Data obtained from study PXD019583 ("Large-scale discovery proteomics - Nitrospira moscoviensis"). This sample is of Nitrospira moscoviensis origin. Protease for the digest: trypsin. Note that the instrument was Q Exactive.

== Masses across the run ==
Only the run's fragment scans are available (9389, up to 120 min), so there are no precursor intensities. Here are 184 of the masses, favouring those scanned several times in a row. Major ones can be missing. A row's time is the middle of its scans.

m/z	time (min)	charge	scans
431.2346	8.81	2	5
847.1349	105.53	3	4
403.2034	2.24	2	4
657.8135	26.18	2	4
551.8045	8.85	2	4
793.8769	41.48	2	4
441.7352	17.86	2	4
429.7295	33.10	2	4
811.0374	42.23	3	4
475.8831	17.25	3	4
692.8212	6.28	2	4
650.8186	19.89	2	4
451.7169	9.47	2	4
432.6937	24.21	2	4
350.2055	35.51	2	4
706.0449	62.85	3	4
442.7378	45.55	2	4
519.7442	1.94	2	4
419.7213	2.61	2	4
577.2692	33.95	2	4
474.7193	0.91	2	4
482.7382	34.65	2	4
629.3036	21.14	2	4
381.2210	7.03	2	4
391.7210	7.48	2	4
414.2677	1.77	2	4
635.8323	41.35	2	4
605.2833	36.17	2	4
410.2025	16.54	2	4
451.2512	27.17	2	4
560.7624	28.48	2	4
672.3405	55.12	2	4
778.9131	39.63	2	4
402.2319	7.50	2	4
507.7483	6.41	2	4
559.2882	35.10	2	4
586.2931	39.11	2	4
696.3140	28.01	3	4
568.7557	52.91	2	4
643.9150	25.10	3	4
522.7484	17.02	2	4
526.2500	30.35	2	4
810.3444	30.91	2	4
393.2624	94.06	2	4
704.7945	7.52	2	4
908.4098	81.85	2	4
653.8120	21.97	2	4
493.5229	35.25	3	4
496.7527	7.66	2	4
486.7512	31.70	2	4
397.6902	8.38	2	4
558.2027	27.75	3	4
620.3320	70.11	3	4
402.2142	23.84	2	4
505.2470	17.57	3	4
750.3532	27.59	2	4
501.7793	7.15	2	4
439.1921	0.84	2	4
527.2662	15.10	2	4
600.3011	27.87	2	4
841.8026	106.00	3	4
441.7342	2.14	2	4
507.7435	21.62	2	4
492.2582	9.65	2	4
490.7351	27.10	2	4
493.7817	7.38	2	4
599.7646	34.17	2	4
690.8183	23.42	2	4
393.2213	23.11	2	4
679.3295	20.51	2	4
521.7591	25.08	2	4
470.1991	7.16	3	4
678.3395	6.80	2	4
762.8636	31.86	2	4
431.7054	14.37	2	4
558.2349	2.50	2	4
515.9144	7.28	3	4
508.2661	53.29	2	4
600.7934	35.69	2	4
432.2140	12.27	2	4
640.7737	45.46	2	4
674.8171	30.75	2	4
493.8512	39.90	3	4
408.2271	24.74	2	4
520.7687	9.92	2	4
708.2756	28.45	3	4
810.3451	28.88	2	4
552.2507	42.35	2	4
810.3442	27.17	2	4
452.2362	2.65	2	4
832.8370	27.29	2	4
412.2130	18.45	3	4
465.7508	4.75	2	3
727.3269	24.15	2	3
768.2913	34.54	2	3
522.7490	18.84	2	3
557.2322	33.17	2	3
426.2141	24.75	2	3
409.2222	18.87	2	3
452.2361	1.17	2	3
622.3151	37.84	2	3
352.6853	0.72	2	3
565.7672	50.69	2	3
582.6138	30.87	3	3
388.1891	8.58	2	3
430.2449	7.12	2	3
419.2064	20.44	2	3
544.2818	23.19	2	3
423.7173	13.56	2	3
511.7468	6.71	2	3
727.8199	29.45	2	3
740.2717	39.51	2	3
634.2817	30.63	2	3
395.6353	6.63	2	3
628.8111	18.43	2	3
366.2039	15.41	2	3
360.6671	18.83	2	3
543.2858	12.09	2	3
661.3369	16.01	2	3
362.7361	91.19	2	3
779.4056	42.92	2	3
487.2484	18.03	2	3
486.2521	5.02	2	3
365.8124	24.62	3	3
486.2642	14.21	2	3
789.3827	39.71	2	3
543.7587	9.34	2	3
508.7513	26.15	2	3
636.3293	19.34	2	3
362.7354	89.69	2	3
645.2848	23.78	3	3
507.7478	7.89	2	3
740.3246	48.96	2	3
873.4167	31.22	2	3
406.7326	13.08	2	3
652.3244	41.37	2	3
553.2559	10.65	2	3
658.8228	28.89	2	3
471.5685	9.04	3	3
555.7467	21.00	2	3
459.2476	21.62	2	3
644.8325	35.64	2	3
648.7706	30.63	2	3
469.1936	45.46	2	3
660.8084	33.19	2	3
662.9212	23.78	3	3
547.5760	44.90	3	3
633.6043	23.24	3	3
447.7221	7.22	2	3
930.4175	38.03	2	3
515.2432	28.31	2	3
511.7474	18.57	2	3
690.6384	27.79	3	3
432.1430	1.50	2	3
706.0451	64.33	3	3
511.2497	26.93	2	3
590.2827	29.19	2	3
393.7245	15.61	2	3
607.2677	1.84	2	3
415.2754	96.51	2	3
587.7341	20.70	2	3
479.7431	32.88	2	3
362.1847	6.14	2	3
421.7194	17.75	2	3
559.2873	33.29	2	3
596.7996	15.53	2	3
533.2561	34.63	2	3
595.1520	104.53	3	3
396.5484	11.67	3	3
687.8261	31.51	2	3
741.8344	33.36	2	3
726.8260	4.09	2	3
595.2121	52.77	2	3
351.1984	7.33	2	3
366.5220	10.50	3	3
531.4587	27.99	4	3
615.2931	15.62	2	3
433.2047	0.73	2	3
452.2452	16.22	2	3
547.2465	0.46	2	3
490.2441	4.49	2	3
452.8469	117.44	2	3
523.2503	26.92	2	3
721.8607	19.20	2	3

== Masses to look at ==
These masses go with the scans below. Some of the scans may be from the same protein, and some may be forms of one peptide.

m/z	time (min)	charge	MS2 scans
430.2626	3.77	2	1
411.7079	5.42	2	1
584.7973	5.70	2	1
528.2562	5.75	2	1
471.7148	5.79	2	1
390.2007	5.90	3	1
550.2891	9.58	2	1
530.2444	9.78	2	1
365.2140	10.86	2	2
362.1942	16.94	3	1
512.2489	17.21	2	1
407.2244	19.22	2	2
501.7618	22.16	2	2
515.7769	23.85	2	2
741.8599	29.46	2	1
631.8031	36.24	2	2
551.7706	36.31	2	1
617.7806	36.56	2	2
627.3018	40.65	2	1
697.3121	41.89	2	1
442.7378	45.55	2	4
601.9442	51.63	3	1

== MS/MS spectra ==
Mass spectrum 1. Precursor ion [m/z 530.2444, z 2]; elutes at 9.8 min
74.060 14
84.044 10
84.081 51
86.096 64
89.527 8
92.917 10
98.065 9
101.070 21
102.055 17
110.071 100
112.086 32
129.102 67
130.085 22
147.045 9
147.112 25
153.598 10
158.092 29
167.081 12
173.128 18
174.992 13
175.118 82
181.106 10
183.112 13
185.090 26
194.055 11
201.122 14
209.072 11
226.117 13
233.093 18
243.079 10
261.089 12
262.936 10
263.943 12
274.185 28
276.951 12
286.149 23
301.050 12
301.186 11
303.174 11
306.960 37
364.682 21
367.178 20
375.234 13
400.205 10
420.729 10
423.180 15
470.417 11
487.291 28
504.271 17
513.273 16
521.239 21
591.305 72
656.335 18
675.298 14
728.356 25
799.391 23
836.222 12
Best match: EMAHSESIR
Estimated probability: 0.99
From: Vitamin B12-dependent ribonucleotide reductase (nrdZ, A0A0K2GB93)
Annotation:
84.04	imm E-H2O
86.10	imm L/I
102.06	a_1
110.07	imm H
112.09	imm R-NH3
158.09	y_1-NH3
173.13	internal SI-CO
175.12	y_1
183.11	internal SI-H2O
201.12	internal SI
233.09	a_2
243.08	b_2-H2O
261.09	b_2
364.68	y_6(2+)
375.23	y_3
400.21	y_7(2+)
504.27	y_4
521.24	precursor-H2O(2+)
591.31	y_5
728.36	y_6
799.39	y_7

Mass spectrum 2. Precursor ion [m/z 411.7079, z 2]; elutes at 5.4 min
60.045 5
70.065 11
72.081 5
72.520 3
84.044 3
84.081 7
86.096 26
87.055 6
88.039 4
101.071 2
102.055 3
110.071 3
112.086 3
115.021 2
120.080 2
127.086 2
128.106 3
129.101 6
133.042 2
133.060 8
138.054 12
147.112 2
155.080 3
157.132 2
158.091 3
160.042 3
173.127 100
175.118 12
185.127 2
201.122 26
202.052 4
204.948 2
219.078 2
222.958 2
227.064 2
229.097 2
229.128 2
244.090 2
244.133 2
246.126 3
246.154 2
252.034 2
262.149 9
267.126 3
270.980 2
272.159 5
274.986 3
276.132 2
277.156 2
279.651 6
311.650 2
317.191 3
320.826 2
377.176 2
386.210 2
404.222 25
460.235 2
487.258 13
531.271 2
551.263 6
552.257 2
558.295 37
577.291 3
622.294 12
Best match: SLAM(+15.99)SAAR
Estimated probability: 0.99
From: Uncharacterized protein (NITMOv2_4574, A0A0K2GK18)
Annotation:
60.05	a_1
86.10	imm L/I
112.09	imm R-NH3
157.13	internal LA-CO
158.09	y_1-NH3
173.13	a_2
175.12	y_1
185.13	internal LA
201.12	b_2
219.08	internal AM(+15.99)
229.13	y_2-NH3
244.13	y_5-CH4SO(2+)
246.15	y_2
267.13	y_5-H2O(2+)
272.16	b_3
276.13	y_5(2+)
279.65	y_6-CH4SO(2+)
311.65	y_6(2+)
317.19	y_3
386.21	y_4-H2O
404.22	y_4
487.26	y_5-CH4SO
551.26	y_5
558.30	y_6-CH4SO
622.29	y_6

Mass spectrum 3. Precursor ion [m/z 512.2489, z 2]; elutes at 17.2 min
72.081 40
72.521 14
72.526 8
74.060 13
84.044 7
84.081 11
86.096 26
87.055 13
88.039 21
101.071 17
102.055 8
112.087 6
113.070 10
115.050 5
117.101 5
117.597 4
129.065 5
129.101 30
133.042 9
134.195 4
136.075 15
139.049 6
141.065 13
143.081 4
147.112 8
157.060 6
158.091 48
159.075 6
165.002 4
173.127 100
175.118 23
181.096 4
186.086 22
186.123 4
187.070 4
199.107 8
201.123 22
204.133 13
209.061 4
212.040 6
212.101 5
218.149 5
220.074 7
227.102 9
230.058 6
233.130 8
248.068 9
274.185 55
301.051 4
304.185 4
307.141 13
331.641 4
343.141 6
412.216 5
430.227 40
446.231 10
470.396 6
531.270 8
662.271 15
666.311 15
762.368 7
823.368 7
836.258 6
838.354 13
Best match: TVEYTPEGK
Estimated probability: 0.98
From: Cytochrome P460 domain-containing protein (NITMOv2_0107, A0A0K2G7G9)
Annotation:
72.08	imm V
74.06	a_1
84.04	imm E-H2O
84.08	imm K-NH3
102.06	imm E
129.10	y_1-H2O
136.08	imm Y
147.11	y_1
173.13	a_2
186.12	y_2-H2O
201.12	b_2
204.13	y_2
412.22	y_4-H2O
430.23	y_4
531.27	y_5
823.37	y_7

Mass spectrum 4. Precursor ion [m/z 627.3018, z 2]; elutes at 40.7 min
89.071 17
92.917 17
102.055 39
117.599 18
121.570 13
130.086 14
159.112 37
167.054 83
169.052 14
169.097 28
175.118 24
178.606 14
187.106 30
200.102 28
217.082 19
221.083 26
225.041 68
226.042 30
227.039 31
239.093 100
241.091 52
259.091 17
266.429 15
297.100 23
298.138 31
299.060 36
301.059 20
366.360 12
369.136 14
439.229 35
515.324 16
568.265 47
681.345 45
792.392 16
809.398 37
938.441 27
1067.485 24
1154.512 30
Best match: VSEEQLETYR
Estimated probability: 0.99
From: Putative Response regulator (NITMOv2_1850, A0A0K2GBE2)
Annotation:
102.06	imm E
159.11	a_2
169.10	b_2-H2O
175.12	y_1
187.11	b_2
298.14	b_3-H2O
439.23	y_3
568.27	y_4
681.35	y_5
792.39	y_6-NH3
809.40	y_6
938.44	y_7
1067.49	y_8
1154.51	y_9

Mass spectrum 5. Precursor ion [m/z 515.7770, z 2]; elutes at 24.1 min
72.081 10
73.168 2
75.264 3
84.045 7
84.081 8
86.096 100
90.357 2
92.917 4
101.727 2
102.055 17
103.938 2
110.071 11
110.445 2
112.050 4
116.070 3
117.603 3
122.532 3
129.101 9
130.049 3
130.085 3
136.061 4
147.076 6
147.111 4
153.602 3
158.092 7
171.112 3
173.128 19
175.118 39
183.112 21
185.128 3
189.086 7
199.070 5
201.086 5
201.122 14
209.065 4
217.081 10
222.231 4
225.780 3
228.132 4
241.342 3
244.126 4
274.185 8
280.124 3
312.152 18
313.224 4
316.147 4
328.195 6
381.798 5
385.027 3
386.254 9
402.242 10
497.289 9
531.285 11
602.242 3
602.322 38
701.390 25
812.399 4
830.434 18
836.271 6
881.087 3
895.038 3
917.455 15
Best match: LSEVAEQVR
Estimated probability: 0.99
From: Uncharacterized protein (NITMOv2_4574, A0A0K2GK18)
Annotation:
72.08	imm V
84.05	imm E-H2O
86.10	imm L/I
102.06	imm E
158.09	y_1-NH3
171.11	internal VA
173.13	a_2
175.12	y_1
183.11	b_2-H2O
189.09	internal SE-CO
199.07	internal SE-H2O
201.09	internal AE
201.12	b_2
217.08	internal SE
228.13	internal QV
274.19	y_2
312.15	b_3-H2O
316.15	internal SEV
402.24	y_3
531.29	y_4
602.32	y_5
701.39	y_6
830.43	y_7
917.46	y_8

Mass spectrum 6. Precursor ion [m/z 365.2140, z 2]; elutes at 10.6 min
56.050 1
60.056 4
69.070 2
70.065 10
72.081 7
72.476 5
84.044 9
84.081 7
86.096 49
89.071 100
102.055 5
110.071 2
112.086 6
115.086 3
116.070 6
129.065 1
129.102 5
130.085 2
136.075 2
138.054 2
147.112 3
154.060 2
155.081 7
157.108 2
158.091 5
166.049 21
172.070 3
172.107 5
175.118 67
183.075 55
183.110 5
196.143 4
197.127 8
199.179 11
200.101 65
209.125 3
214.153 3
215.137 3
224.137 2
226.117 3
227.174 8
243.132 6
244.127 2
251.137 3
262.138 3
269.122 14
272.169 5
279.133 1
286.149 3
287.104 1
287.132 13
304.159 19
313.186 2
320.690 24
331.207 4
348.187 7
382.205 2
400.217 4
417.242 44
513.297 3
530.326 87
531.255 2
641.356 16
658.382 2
Best match: no confident match

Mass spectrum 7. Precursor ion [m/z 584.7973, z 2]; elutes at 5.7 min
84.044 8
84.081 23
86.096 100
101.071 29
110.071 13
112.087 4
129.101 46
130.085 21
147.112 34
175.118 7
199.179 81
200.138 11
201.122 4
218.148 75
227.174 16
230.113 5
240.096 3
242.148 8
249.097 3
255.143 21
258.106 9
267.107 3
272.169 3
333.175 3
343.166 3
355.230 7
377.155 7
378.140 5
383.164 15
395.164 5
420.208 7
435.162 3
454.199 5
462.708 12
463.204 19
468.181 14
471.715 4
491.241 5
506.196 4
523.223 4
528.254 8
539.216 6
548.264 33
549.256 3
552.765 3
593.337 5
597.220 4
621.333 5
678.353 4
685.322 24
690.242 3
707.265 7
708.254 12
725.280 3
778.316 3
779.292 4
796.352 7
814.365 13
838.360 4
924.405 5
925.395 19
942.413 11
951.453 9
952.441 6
Best match: LIQEHGASDAK
Estimated probability: 0.99
From: Uncharacterized protein (NITMOv2_4574, A0A0K2GK18)
Annotation:
84.04	imm E-H2O
84.08	imm K-NH3
86.10	imm L/I
101.07	imm Q
110.07	imm H
129.10	y_1-H2O
130.09	y_1-NH3
147.11	y_1
199.18	a_2
200.14	y_2-H2O
201.12	y_2-NH3
218.15	y_2
227.17	b_2
230.11	internal QE-CO
240.10	internal QE-H2O
242.15	internal IQ
249.10	internal EH-H2O
258.11	internal QE
267.11	internal EH
333.18	y_3
343.17	y_7(2+)
355.23	b_3
377.16	internal QEH-H2O
395.16	internal QEH
420.21	y_4
462.71	y_9-H2O(2+)
463.20	y_9-NH3(2+)
471.72	y_9(2+)
491.24	y_5
528.25	y_10(2+)
548.26	y_6
593.34	a_5
621.33	b_5
678.35	b_6
685.32	y_7
796.35	y_8-H2O
814.37	y_8
924.41	y_9-H2O
925.40	y_9-NH3
942.41	y_9
951.45	b_9

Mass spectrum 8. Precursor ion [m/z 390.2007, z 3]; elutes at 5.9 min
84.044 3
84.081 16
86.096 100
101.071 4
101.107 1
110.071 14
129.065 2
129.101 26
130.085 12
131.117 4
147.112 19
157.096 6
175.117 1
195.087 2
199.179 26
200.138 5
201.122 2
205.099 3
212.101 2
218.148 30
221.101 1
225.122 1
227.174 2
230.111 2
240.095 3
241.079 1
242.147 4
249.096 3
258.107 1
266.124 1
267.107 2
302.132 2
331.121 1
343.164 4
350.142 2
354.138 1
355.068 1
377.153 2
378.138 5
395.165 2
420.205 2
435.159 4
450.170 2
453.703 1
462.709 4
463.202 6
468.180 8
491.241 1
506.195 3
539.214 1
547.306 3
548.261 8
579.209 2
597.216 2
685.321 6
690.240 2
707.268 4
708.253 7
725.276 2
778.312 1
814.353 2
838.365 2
The same neutral mass as scan 7, at another charge and at about the same time. Recurring here: that scan's b_2, y_1, y_2, y_4, y_5, y_6, y_7 and y_7(2+).
Best match: LIQEHGASDAK
Estimated probability: 0.99
From: Uncharacterized protein (NITMOv2_4574, A0A0K2GK18)
Annotation:
84.04	imm E-H2O
84.08	imm K-NH3
86.10	imm L/I
101.07	imm Q
101.11	imm K
110.07	imm H
129.07	internal GA
129.10	y_1-H2O
130.09	y_1-NH3
147.11	y_1
195.09	internal HG
199.18	a_2
200.14	y_2-H2O
201.12	y_2-NH3
218.15	y_2
227.17	b_2
230.11	internal QE-CO
240.10	internal QE-H2O
242.15	internal IQ
249.10	internal EH-H2O
258.11	internal QE
266.12	y_6-NH3(2+)
267.11	internal EH
331.12	internal GASD
343.16	y_7(2+)
377.15	internal QEH-H2O
395.17	internal QEH
420.21	y_4
462.71	y_9-H2O(2+)
463.20	y_9-NH3(2+)
491.24	y_5
548.26	y_6
685.32	y_7

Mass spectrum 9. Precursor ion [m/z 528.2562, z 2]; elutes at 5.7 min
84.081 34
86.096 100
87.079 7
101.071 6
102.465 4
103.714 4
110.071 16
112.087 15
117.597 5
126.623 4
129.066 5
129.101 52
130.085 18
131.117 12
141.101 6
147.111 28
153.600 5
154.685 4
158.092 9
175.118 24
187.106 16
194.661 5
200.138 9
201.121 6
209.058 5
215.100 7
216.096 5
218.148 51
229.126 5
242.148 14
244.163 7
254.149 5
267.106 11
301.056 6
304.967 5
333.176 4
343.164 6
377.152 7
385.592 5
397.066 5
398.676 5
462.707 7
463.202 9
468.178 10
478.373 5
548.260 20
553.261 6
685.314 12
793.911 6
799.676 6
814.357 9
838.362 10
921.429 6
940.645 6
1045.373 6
Compared with scan 7, this peptide measures about 113.08 Da lighter. Shared peaks include that scan's y_1, y_2, y_3, y_6, y_7(2+) and y_8. Shifted by that mass: that scan's b_3 to 242.15 (b_2 here), b_9 to 838.36 (b_8 here).
Best match: IQEHGASDAK
Estimated probability: 0.99
From: Uncharacterized protein (NITMOv2_4574, A0A0K2GK18)
Annotation:
84.08	imm K-NH3
86.10	imm L/I
101.07	imm Q
110.07	imm H
129.07	internal GA
129.10	y_1-H2O
130.09	y_1-NH3
147.11	y_1
200.14	y_2-H2O
201.12	y_2-NH3
216.10	internal GAS
218.15	y_2
242.15	b_2
267.11	internal EH
333.18	y_3
343.16	y_7(2+)
398.68	y_8-H2O(2+)
462.71	y_9-H2O(2+)
463.20	y_9-NH3(2+)
548.26	y_6
814.36	y_8
838.36	b_8

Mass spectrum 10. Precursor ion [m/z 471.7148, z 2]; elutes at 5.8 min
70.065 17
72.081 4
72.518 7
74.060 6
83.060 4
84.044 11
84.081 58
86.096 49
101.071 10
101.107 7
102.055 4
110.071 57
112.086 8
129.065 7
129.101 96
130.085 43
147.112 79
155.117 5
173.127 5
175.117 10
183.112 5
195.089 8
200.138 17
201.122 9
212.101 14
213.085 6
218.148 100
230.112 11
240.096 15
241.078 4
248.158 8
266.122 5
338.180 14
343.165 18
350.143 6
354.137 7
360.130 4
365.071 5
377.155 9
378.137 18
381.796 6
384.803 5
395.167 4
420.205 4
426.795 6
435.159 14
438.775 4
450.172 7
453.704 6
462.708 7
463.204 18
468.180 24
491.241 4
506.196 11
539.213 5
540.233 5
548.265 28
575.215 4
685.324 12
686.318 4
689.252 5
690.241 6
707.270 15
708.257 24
Compared with scan 9, the neutral mass is about 113.08 Da lighter. Shared peaks include scan 9's y_1, y_2, y_6 and y_7(2+).
Best match: QEHGASDAK
Estimated probability: 0.99
From: Uncharacterized protein (NITMOv2_4574, A0A0K2GK18)
Annotation:
84.04	imm E-H2O
84.08	imm K-NH3
101.07	a_1
101.11	imm K
102.06	imm E
110.07	imm H
129.07	internal GA
129.10	y_1-H2O
130.09	y_1-NH3
147.11	y_1
200.14	y_2-H2O
201.12	y_2-NH3
218.15	y_2
230.11	a_2
240.10	b_2-H2O
241.08	b_2-NH3
266.12	y_6-NH3(2+)
343.17	y_7(2+)
354.14	b_7-H2O(2+)
377.16	b_3-H2O
378.14	b_3-NH3
395.17	b_3
420.21	y_4
435.16	b_4-NH3
462.71	precursor-H2O(2+)
463.20	precursor-NH3(2+)
491.24	y_5
506.20	b_5-NH3
548.27	y_6
685.32	y_7
707.27	b_7-H2O
708.26	b_7-NH3

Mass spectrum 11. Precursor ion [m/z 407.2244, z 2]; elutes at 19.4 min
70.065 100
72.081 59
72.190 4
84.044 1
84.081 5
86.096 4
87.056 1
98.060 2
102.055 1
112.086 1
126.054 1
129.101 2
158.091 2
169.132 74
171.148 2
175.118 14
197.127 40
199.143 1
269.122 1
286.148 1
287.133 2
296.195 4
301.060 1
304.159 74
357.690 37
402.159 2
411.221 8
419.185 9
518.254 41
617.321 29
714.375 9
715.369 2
Best match: VPVVDER
Estimated probability: 0.99
From: CBS domain-containing protein (NITMOv2_3859, A0A0K2GH30)
Annotation:
70.07	imm P
72.08	imm V
84.04	imm E-H2O
102.06	imm E
112.09	imm R-NH3
158.09	y_1-NH3
169.13	a_2
171.15	internal VV-CO
175.12	y_1
197.13	b_2
199.14	internal VV
286.15	y_2-H2O
287.13	y_2-NH3
296.20	b_3
304.16	y_2
357.69	y_6(2+)
402.16	y_3-NH3
411.22	internal PVVD
419.19	y_3
518.25	y_4
617.32	y_5
714.38	y_6

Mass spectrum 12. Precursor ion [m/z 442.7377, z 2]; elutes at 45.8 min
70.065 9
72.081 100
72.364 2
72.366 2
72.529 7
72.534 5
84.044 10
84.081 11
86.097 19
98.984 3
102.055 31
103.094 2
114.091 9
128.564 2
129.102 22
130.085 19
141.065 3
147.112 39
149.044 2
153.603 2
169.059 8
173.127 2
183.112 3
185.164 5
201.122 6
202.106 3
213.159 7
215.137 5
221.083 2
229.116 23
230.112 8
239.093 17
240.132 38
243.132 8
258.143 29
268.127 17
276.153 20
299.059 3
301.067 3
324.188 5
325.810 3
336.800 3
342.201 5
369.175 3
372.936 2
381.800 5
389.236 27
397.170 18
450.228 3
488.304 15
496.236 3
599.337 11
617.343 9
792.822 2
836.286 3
Best match: (-17.03)-QGVEVLEK
Estimated probability: 0.99
From: D-3-phosphoglycerate dehydrogenase (serA, A0A0K2GHQ9)
Annotation:
72.08	imm V
84.04	a_1
84.08	imm K-NH3
86.10	imm L/I
102.06	imm E
129.10	y_1-H2O
130.09	y_1-NH3
141.07	a_2
147.11	y_1
169.06	b_2
185.16	internal VL-CO
201.12	internal VE-CO
213.16	internal VL
215.14	internal LE-CO
229.12	internal VE
240.13	a_3
243.13	internal LE
258.14	y_2-H2O
268.13	b_3
276.15	y_2
324.19	internal EVL-H2O
342.20	internal EVL
369.18	a_4
389.24	y_3
397.17	b_4
488.30	y_4
496.24	b_5
599.34	y_5-H2O
617.34	y_5

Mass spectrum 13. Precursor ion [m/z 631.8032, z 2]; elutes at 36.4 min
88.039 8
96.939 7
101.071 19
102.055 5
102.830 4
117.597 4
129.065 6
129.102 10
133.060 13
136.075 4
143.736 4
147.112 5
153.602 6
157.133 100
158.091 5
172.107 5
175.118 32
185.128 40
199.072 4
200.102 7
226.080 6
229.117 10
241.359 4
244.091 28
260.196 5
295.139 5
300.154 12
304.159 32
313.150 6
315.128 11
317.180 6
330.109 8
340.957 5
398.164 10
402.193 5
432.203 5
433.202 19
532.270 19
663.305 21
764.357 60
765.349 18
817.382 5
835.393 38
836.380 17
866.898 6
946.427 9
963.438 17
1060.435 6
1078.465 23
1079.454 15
Best match: ALDQATMVEER
Estimated probability: 0.99
From: Imidazoleglycerol-phosphate dehydratase (hisB, A0A0K2G8G2)
Annotation:
88.04	imm D
101.07	imm Q
102.06	imm E
157.13	a_2
158.09	y_1-NH3
172.11	internal QA-CO
175.12	y_1
185.13	b_2
200.10	internal QA
229.12	internal LD
244.09	internal DQ
300.15	b_3
304.16	y_2
315.13	internal DQA
433.20	y_3
532.27	y_4
663.31	y_5
764.36	y_6
817.38	y_7-H2O
835.39	y_7
946.43	y_8-NH3

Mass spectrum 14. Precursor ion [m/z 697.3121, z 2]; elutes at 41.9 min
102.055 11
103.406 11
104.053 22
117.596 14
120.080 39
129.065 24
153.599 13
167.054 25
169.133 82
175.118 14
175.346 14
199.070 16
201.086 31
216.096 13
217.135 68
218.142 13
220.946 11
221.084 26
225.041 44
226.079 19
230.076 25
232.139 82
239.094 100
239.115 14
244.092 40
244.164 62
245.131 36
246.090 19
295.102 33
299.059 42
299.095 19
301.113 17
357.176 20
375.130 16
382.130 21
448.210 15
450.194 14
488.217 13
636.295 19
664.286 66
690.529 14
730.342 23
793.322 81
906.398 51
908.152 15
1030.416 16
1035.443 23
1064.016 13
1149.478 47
Best match: LMNEIESETDGR
Estimated probability: 0.99
From: Biotin carboxyl carrier protein of acetyl-CoA carboxylase (accB, A0A0K2GC14)
Annotation:
102.06	imm E
104.05	imm M
175.12	y_1
217.14	a_2
232.14	y_2
245.13	b_2
357.18	internal NEI
375.13	internal MNE
448.21	y_4
488.22	b_4
664.29	y_6
730.34	b_6
793.32	y_7
906.40	y_8
1030.42	b_9-NH3
1035.44	y_9
1149.48	y_10

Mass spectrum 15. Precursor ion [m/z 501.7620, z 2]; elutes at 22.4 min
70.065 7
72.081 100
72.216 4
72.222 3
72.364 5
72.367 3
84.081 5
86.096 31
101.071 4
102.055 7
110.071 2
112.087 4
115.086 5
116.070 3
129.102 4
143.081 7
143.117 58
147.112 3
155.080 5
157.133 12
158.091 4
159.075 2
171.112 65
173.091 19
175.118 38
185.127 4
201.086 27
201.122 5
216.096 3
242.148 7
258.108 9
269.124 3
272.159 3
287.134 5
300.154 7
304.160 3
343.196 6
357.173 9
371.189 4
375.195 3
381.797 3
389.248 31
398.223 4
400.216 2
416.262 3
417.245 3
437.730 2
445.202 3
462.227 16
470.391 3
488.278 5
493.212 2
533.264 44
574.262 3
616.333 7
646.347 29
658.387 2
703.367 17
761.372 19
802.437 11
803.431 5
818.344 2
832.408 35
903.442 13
Best match: VAADIASAER
Estimated probability: 0.99
From: Vitamin B12-dependent ribonucleotide reductase (nrdZ, A0A0K2GB93)
Annotation:
72.08	imm V
86.10	imm L/I
102.06	imm E
112.09	imm R-NH3
115.09	internal AA-CO
143.08	internal AA
143.12	a_2
157.13	internal IA-CO
158.09	y_1-NH3
159.08	internal AS
171.11	b_2
175.12	y_1
185.13	internal IA
242.15	b_3
258.11	internal AAD
272.16	internal IAS
287.13	y_2-NH3
304.16	y_2
343.20	internal IASA
357.17	b_4
371.19	internal AADI
375.20	y_3
445.20	y_4-NH3
462.23	y_4
533.26	y_5
646.35	y_6
761.37	y_7
832.41	y_8
903.44	y_9
Likely also present: AEVSQALER [z=2] - b_2 201.09, b_3 300.15, y_3 417.25, y_4 488.28, y_5 616.33, y_6 703.37, y_7 802.44

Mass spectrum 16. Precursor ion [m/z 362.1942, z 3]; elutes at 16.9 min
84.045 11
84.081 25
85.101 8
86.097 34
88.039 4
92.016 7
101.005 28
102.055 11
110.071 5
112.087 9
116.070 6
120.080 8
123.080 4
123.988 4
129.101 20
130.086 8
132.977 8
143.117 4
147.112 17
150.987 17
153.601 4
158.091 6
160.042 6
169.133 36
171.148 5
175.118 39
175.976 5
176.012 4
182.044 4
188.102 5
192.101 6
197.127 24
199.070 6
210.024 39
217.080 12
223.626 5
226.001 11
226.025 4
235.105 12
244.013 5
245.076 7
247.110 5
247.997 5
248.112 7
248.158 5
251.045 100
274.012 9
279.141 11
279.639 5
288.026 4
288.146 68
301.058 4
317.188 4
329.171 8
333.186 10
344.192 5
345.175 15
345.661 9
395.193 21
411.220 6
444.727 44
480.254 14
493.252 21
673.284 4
Compared with scan 11, the neutral mass is about 271.13 Da heavier. The peaks in common include scan 11's b_2 and y_1. Shifted by that mass, divided by the ion's charge: that scan's y_6(2+) to 493.25 (y_8(2+) here).
Best match: VPVVDERDR
Estimated probability: 0.99
From: CBS domain-containing protein (NITMOv2_3859, A0A0K2GH30)
Annotation:
84.05	imm E-H2O
88.04	imm D
102.06	imm E
112.09	imm R-NH3
158.09	y_1-NH3
169.13	a_2
175.12	y_1
197.13	b_2
223.63	y_3(2+)
279.14	y_4-H2O(2+)
288.15	y_4(2+)
329.17	y_8(3+)
345.66	y_5(2+)
395.19	y_6(2+)
411.22	internal PVVD
444.73	y_7(2+)
493.25	y_8(2+)
673.28	y_5-NH3

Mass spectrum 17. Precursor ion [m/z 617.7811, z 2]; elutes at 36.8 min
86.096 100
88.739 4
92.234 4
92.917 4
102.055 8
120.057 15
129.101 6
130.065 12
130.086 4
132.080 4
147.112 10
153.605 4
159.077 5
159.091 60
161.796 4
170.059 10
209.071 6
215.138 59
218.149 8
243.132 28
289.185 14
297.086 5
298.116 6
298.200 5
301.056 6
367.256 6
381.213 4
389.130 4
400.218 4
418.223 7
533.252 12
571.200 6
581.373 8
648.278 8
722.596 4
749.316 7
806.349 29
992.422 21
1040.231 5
Best match: IEWGTDDEAAK
Estimated probability: 0.99
From: Pyridoxamine 5'-phosphate oxidase N-terminal domain-containing protein (NITMOv2_1496, A0A0K2GBG9)
Annotation:
86.10	imm L/I
102.06	imm E
129.10	y_1-H2O
130.09	y_1-NH3
147.11	y_1
159.08	internal GT
159.09	imm W
215.14	a_2
218.15	y_2
243.13	b_2
289.19	y_3
389.13	internal GTDD
400.22	y_4-H2O
418.22	y_4
533.25	y_5
648.28	y_6
749.32	y_7
806.35	y_8
992.42	y_9

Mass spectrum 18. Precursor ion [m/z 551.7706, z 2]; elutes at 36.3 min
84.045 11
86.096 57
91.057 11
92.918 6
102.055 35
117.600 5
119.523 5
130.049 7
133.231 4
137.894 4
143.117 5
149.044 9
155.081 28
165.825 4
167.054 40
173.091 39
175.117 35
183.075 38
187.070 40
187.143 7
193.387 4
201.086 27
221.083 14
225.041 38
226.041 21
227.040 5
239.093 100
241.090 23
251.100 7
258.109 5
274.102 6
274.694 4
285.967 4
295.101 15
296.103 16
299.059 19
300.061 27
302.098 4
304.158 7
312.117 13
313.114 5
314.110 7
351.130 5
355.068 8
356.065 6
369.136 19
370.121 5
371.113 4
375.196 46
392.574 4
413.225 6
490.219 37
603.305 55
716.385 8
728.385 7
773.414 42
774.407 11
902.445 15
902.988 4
Best match: EAEGLLDAER
Estimated probability: 0.99
From: Putative Response regulator (NITMOv2_1850, A0A0K2GBE2)
Annotation:
84.05	imm E-H2O
86.10	imm L/I
102.06	a_1
173.09	a_2
175.12	y_1
183.08	b_2-H2O
187.07	internal EG
201.09	b_2
258.11	internal AEG
304.16	y_2
312.12	b_3-H2O
369.14	b_4-H2O
375.20	y_3
490.22	y_4
603.31	y_5
716.39	y_6
773.41	y_7
902.45	y_8

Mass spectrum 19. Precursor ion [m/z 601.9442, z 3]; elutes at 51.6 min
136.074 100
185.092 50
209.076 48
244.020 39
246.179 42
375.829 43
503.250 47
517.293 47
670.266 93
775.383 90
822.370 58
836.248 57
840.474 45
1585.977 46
Best match: SPSPDADPYVEEGDVVK
Estimated probability: 0.90
From: Biotin carboxyl carrier protein of acetyl-CoA carboxylase (accB, A0A0K2GC14)
Annotation:
136.07	imm Y
185.09	b_2
246.18	y_2
517.29	y_5
670.27	b_7
775.38	y_7

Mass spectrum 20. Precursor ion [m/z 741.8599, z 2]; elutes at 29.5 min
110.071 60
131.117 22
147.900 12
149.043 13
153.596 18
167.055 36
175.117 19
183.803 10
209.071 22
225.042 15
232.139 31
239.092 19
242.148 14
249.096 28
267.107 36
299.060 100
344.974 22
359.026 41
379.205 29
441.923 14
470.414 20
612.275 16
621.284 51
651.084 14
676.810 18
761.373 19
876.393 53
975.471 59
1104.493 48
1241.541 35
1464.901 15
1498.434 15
Best match: IQHEVDETLGEGR
Estimated probability: 0.99
From: Putative Cytochrome P450 (NITMOv2_0520, A0A0K2G7L5)
Annotation:
110.07	imm H
175.12	y_1
232.14	y_2
242.15	b_2
249.10	internal HE-H2O
267.11	internal HE
379.21	b_3
612.28	y_11-H2O(2+)
621.28	y_11(2+)
676.81	y_12-NH3(2+)
761.37	y_7
876.39	y_8
975.47	y_9
1104.49	y_10

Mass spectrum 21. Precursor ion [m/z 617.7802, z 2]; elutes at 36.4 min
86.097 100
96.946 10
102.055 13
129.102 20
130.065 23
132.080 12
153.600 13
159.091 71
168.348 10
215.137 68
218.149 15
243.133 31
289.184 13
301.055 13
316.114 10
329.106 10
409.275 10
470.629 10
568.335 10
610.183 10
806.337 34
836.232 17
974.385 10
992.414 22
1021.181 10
Same precursor as scan 17 and at about the same time. Recurring here: scan 17's b_2, y_2, y_3, y_8 and y_9.
Best match: IEWGTDDEAAK
Estimated probability: 0.90
From: Pyridoxamine 5'-phosphate oxidase N-terminal domain-containing protein (NITMOv2_1496, A0A0K2GBG9)
Annotation:
86.10	imm L/I
102.06	imm E
129.10	y_1-H2O
159.09	imm W
215.14	a_2
218.15	y_2
243.13	b_2
289.18	y_3
806.34	y_8
992.41	y_9

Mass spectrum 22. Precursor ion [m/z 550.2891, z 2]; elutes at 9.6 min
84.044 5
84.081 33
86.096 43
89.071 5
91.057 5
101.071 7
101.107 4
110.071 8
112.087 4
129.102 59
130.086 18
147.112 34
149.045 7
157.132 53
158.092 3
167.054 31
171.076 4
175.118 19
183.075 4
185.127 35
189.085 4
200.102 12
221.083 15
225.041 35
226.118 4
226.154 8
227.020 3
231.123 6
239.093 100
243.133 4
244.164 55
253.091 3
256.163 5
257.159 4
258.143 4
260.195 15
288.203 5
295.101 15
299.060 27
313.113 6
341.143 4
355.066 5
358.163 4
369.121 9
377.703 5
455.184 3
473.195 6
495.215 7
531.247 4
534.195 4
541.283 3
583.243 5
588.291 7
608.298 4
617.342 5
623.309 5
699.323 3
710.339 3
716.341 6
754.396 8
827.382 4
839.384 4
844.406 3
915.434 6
Best match: TDKHDLEIK picked at isotope +1
Estimated probability: 0.65
From: Translation initiation factor IF-3 (infC, A0A0K2G714), if the peptide is right
Annotation:
84.04	imm E-H2O
84.08	imm K-NH3
86.10	imm L/I
101.11	imm K
110.07	imm H
129.10	y_1-H2O
130.09	y_1-NH3
147.11	y_1
189.09	a_2
260.20	y_2
377.70	y_6(2+)
541.28	precursor-NH3(2+)
617.34	y_5
710.34	b_6
754.40	y_6
839.38	b_7

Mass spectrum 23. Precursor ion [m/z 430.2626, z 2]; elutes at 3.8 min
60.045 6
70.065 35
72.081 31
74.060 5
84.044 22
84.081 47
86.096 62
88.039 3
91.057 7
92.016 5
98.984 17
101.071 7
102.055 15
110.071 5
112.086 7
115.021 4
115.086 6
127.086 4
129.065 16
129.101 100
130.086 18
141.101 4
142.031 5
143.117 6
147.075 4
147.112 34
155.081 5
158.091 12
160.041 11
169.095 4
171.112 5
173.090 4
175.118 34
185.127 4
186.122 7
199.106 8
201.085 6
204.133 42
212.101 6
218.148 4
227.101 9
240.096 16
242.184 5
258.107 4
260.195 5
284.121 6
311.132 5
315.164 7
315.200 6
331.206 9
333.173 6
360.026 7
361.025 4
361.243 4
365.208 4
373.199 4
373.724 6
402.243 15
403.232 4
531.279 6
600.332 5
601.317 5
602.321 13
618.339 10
Best match: LKQETLK
Estimated probability: 0.98
From: site-specific DNA-methyltransferase (adenine-specific) (NITMOv2_1889, A0A0K2GBR2)
Annotation:
74.06	imm T
84.04	imm E-H2O
84.08	imm K-NH3
86.10	imm L/I
101.07	imm Q
102.06	imm E
129.10	y_1-H2O
130.09	y_1-NH3
147.11	y_1
242.18	b_2
260.20	y_2
361.24	y_3
365.21	y_6-NH3(2+)
373.72	y_6(2+)
600.33	b_5
601.32	y_5-NH3
618.34	y_5

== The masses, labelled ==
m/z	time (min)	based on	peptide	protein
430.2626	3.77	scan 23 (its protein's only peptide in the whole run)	LKQETLK	site-specific DNA-methyltransferase (adenine-specific) (A0A0K2GBR2) (rests on one peptide)
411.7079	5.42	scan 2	SLAM(+15.99)SAAR	Uncharacterized protein (A0A0K2GK18)
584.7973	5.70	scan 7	LIQEHGASDAK	Uncharacterized protein (A0A0K2GK18)
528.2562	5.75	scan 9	IQEHGASDAK	Uncharacterized protein (A0A0K2GK18)
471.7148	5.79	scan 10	QEHGASDAK	Uncharacterized protein (A0A0K2GK18)
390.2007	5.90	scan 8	LIQEHGASDAK	Uncharacterized protein (A0A0K2GK18)
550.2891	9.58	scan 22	TDKHDLEIK picked at isotope +1 (uncertain)	infC, if the peptide is right
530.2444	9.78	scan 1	EMAHSESIR	nrdZ
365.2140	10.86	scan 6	unassigned	-
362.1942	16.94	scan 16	VPVVDERDR	CBS domain-containing protein (A0A0K2GH30)
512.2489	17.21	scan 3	TVEYTPEGK	Cytochrome P460 domain-containing protein (A0A0K2G7G9)
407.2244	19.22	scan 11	VPVVDER	CBS domain-containing protein (A0A0K2GH30)
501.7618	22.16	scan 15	VAADIASAER	nrdZ
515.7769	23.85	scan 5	LSEVAEQVR	Uncharacterized protein (A0A0K2GK18)
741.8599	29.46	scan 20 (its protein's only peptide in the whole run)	IQHEVDETLGEGR	Putative Cytochrome P450 (A0A0K2G7L5) (rests on one peptide)
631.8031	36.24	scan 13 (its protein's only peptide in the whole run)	ALDQATMVEER	hisB (rests on one peptide)
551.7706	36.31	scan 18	EAEGLLDAER	Putative Response regulator (A0A0K2GBE2)
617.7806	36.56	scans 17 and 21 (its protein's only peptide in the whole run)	IEWGTDDEAAK	Pyridoxamine 5'-phosphate oxidase N-terminal domain-containing protein (A0A0K2GBG9) (rests on one peptide)
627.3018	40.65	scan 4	VSEEQLETYR	Putative Response regulator (A0A0K2GBE2)
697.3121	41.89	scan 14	LMNEIESETDGR	accB
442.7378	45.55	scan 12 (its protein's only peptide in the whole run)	(-17.03)-QGVEVLEK	serA (rests on one peptide)
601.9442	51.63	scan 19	SPSPDADPYVEEGDVVK	accB

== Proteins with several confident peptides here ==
- Scans 1 and 15: 2 peptides of Vitamin B12-dependent ribonucleotide reductase (nrdZ, A0A0K2GB93). These scans cover residues 41-50 and 479-487 of its 577 residues.
- Scans 2, 5, 7, 8, 9 and 10: 5 peptides of Uncharacterized protein (NITMOv2_4574, A0A0K2GK18). These scans cover residues 26-34, 199-206 and 216-226 of its 245 residues.
- Scans 4 and 18: 2 peptides of Putative Response regulator (NITMOv2_1850, A0A0K2GBE2). These scans cover residues 150-159 and 167-176 of its 428 residues.
- Scans 11 and 16: 2 peptides of CBS domain-containing protein (NITMOv2_3859, A0A0K2GH30). These scans cover residues 116-124 of its 147 residues.
- Scans 14 and 19: 2 peptides of Biotin carboxyl carrier protein of acetyl-CoA carboxylase (accB, A0A0K2GC14). These scans cover residues 122-138 and 151-162 of its 189 residues.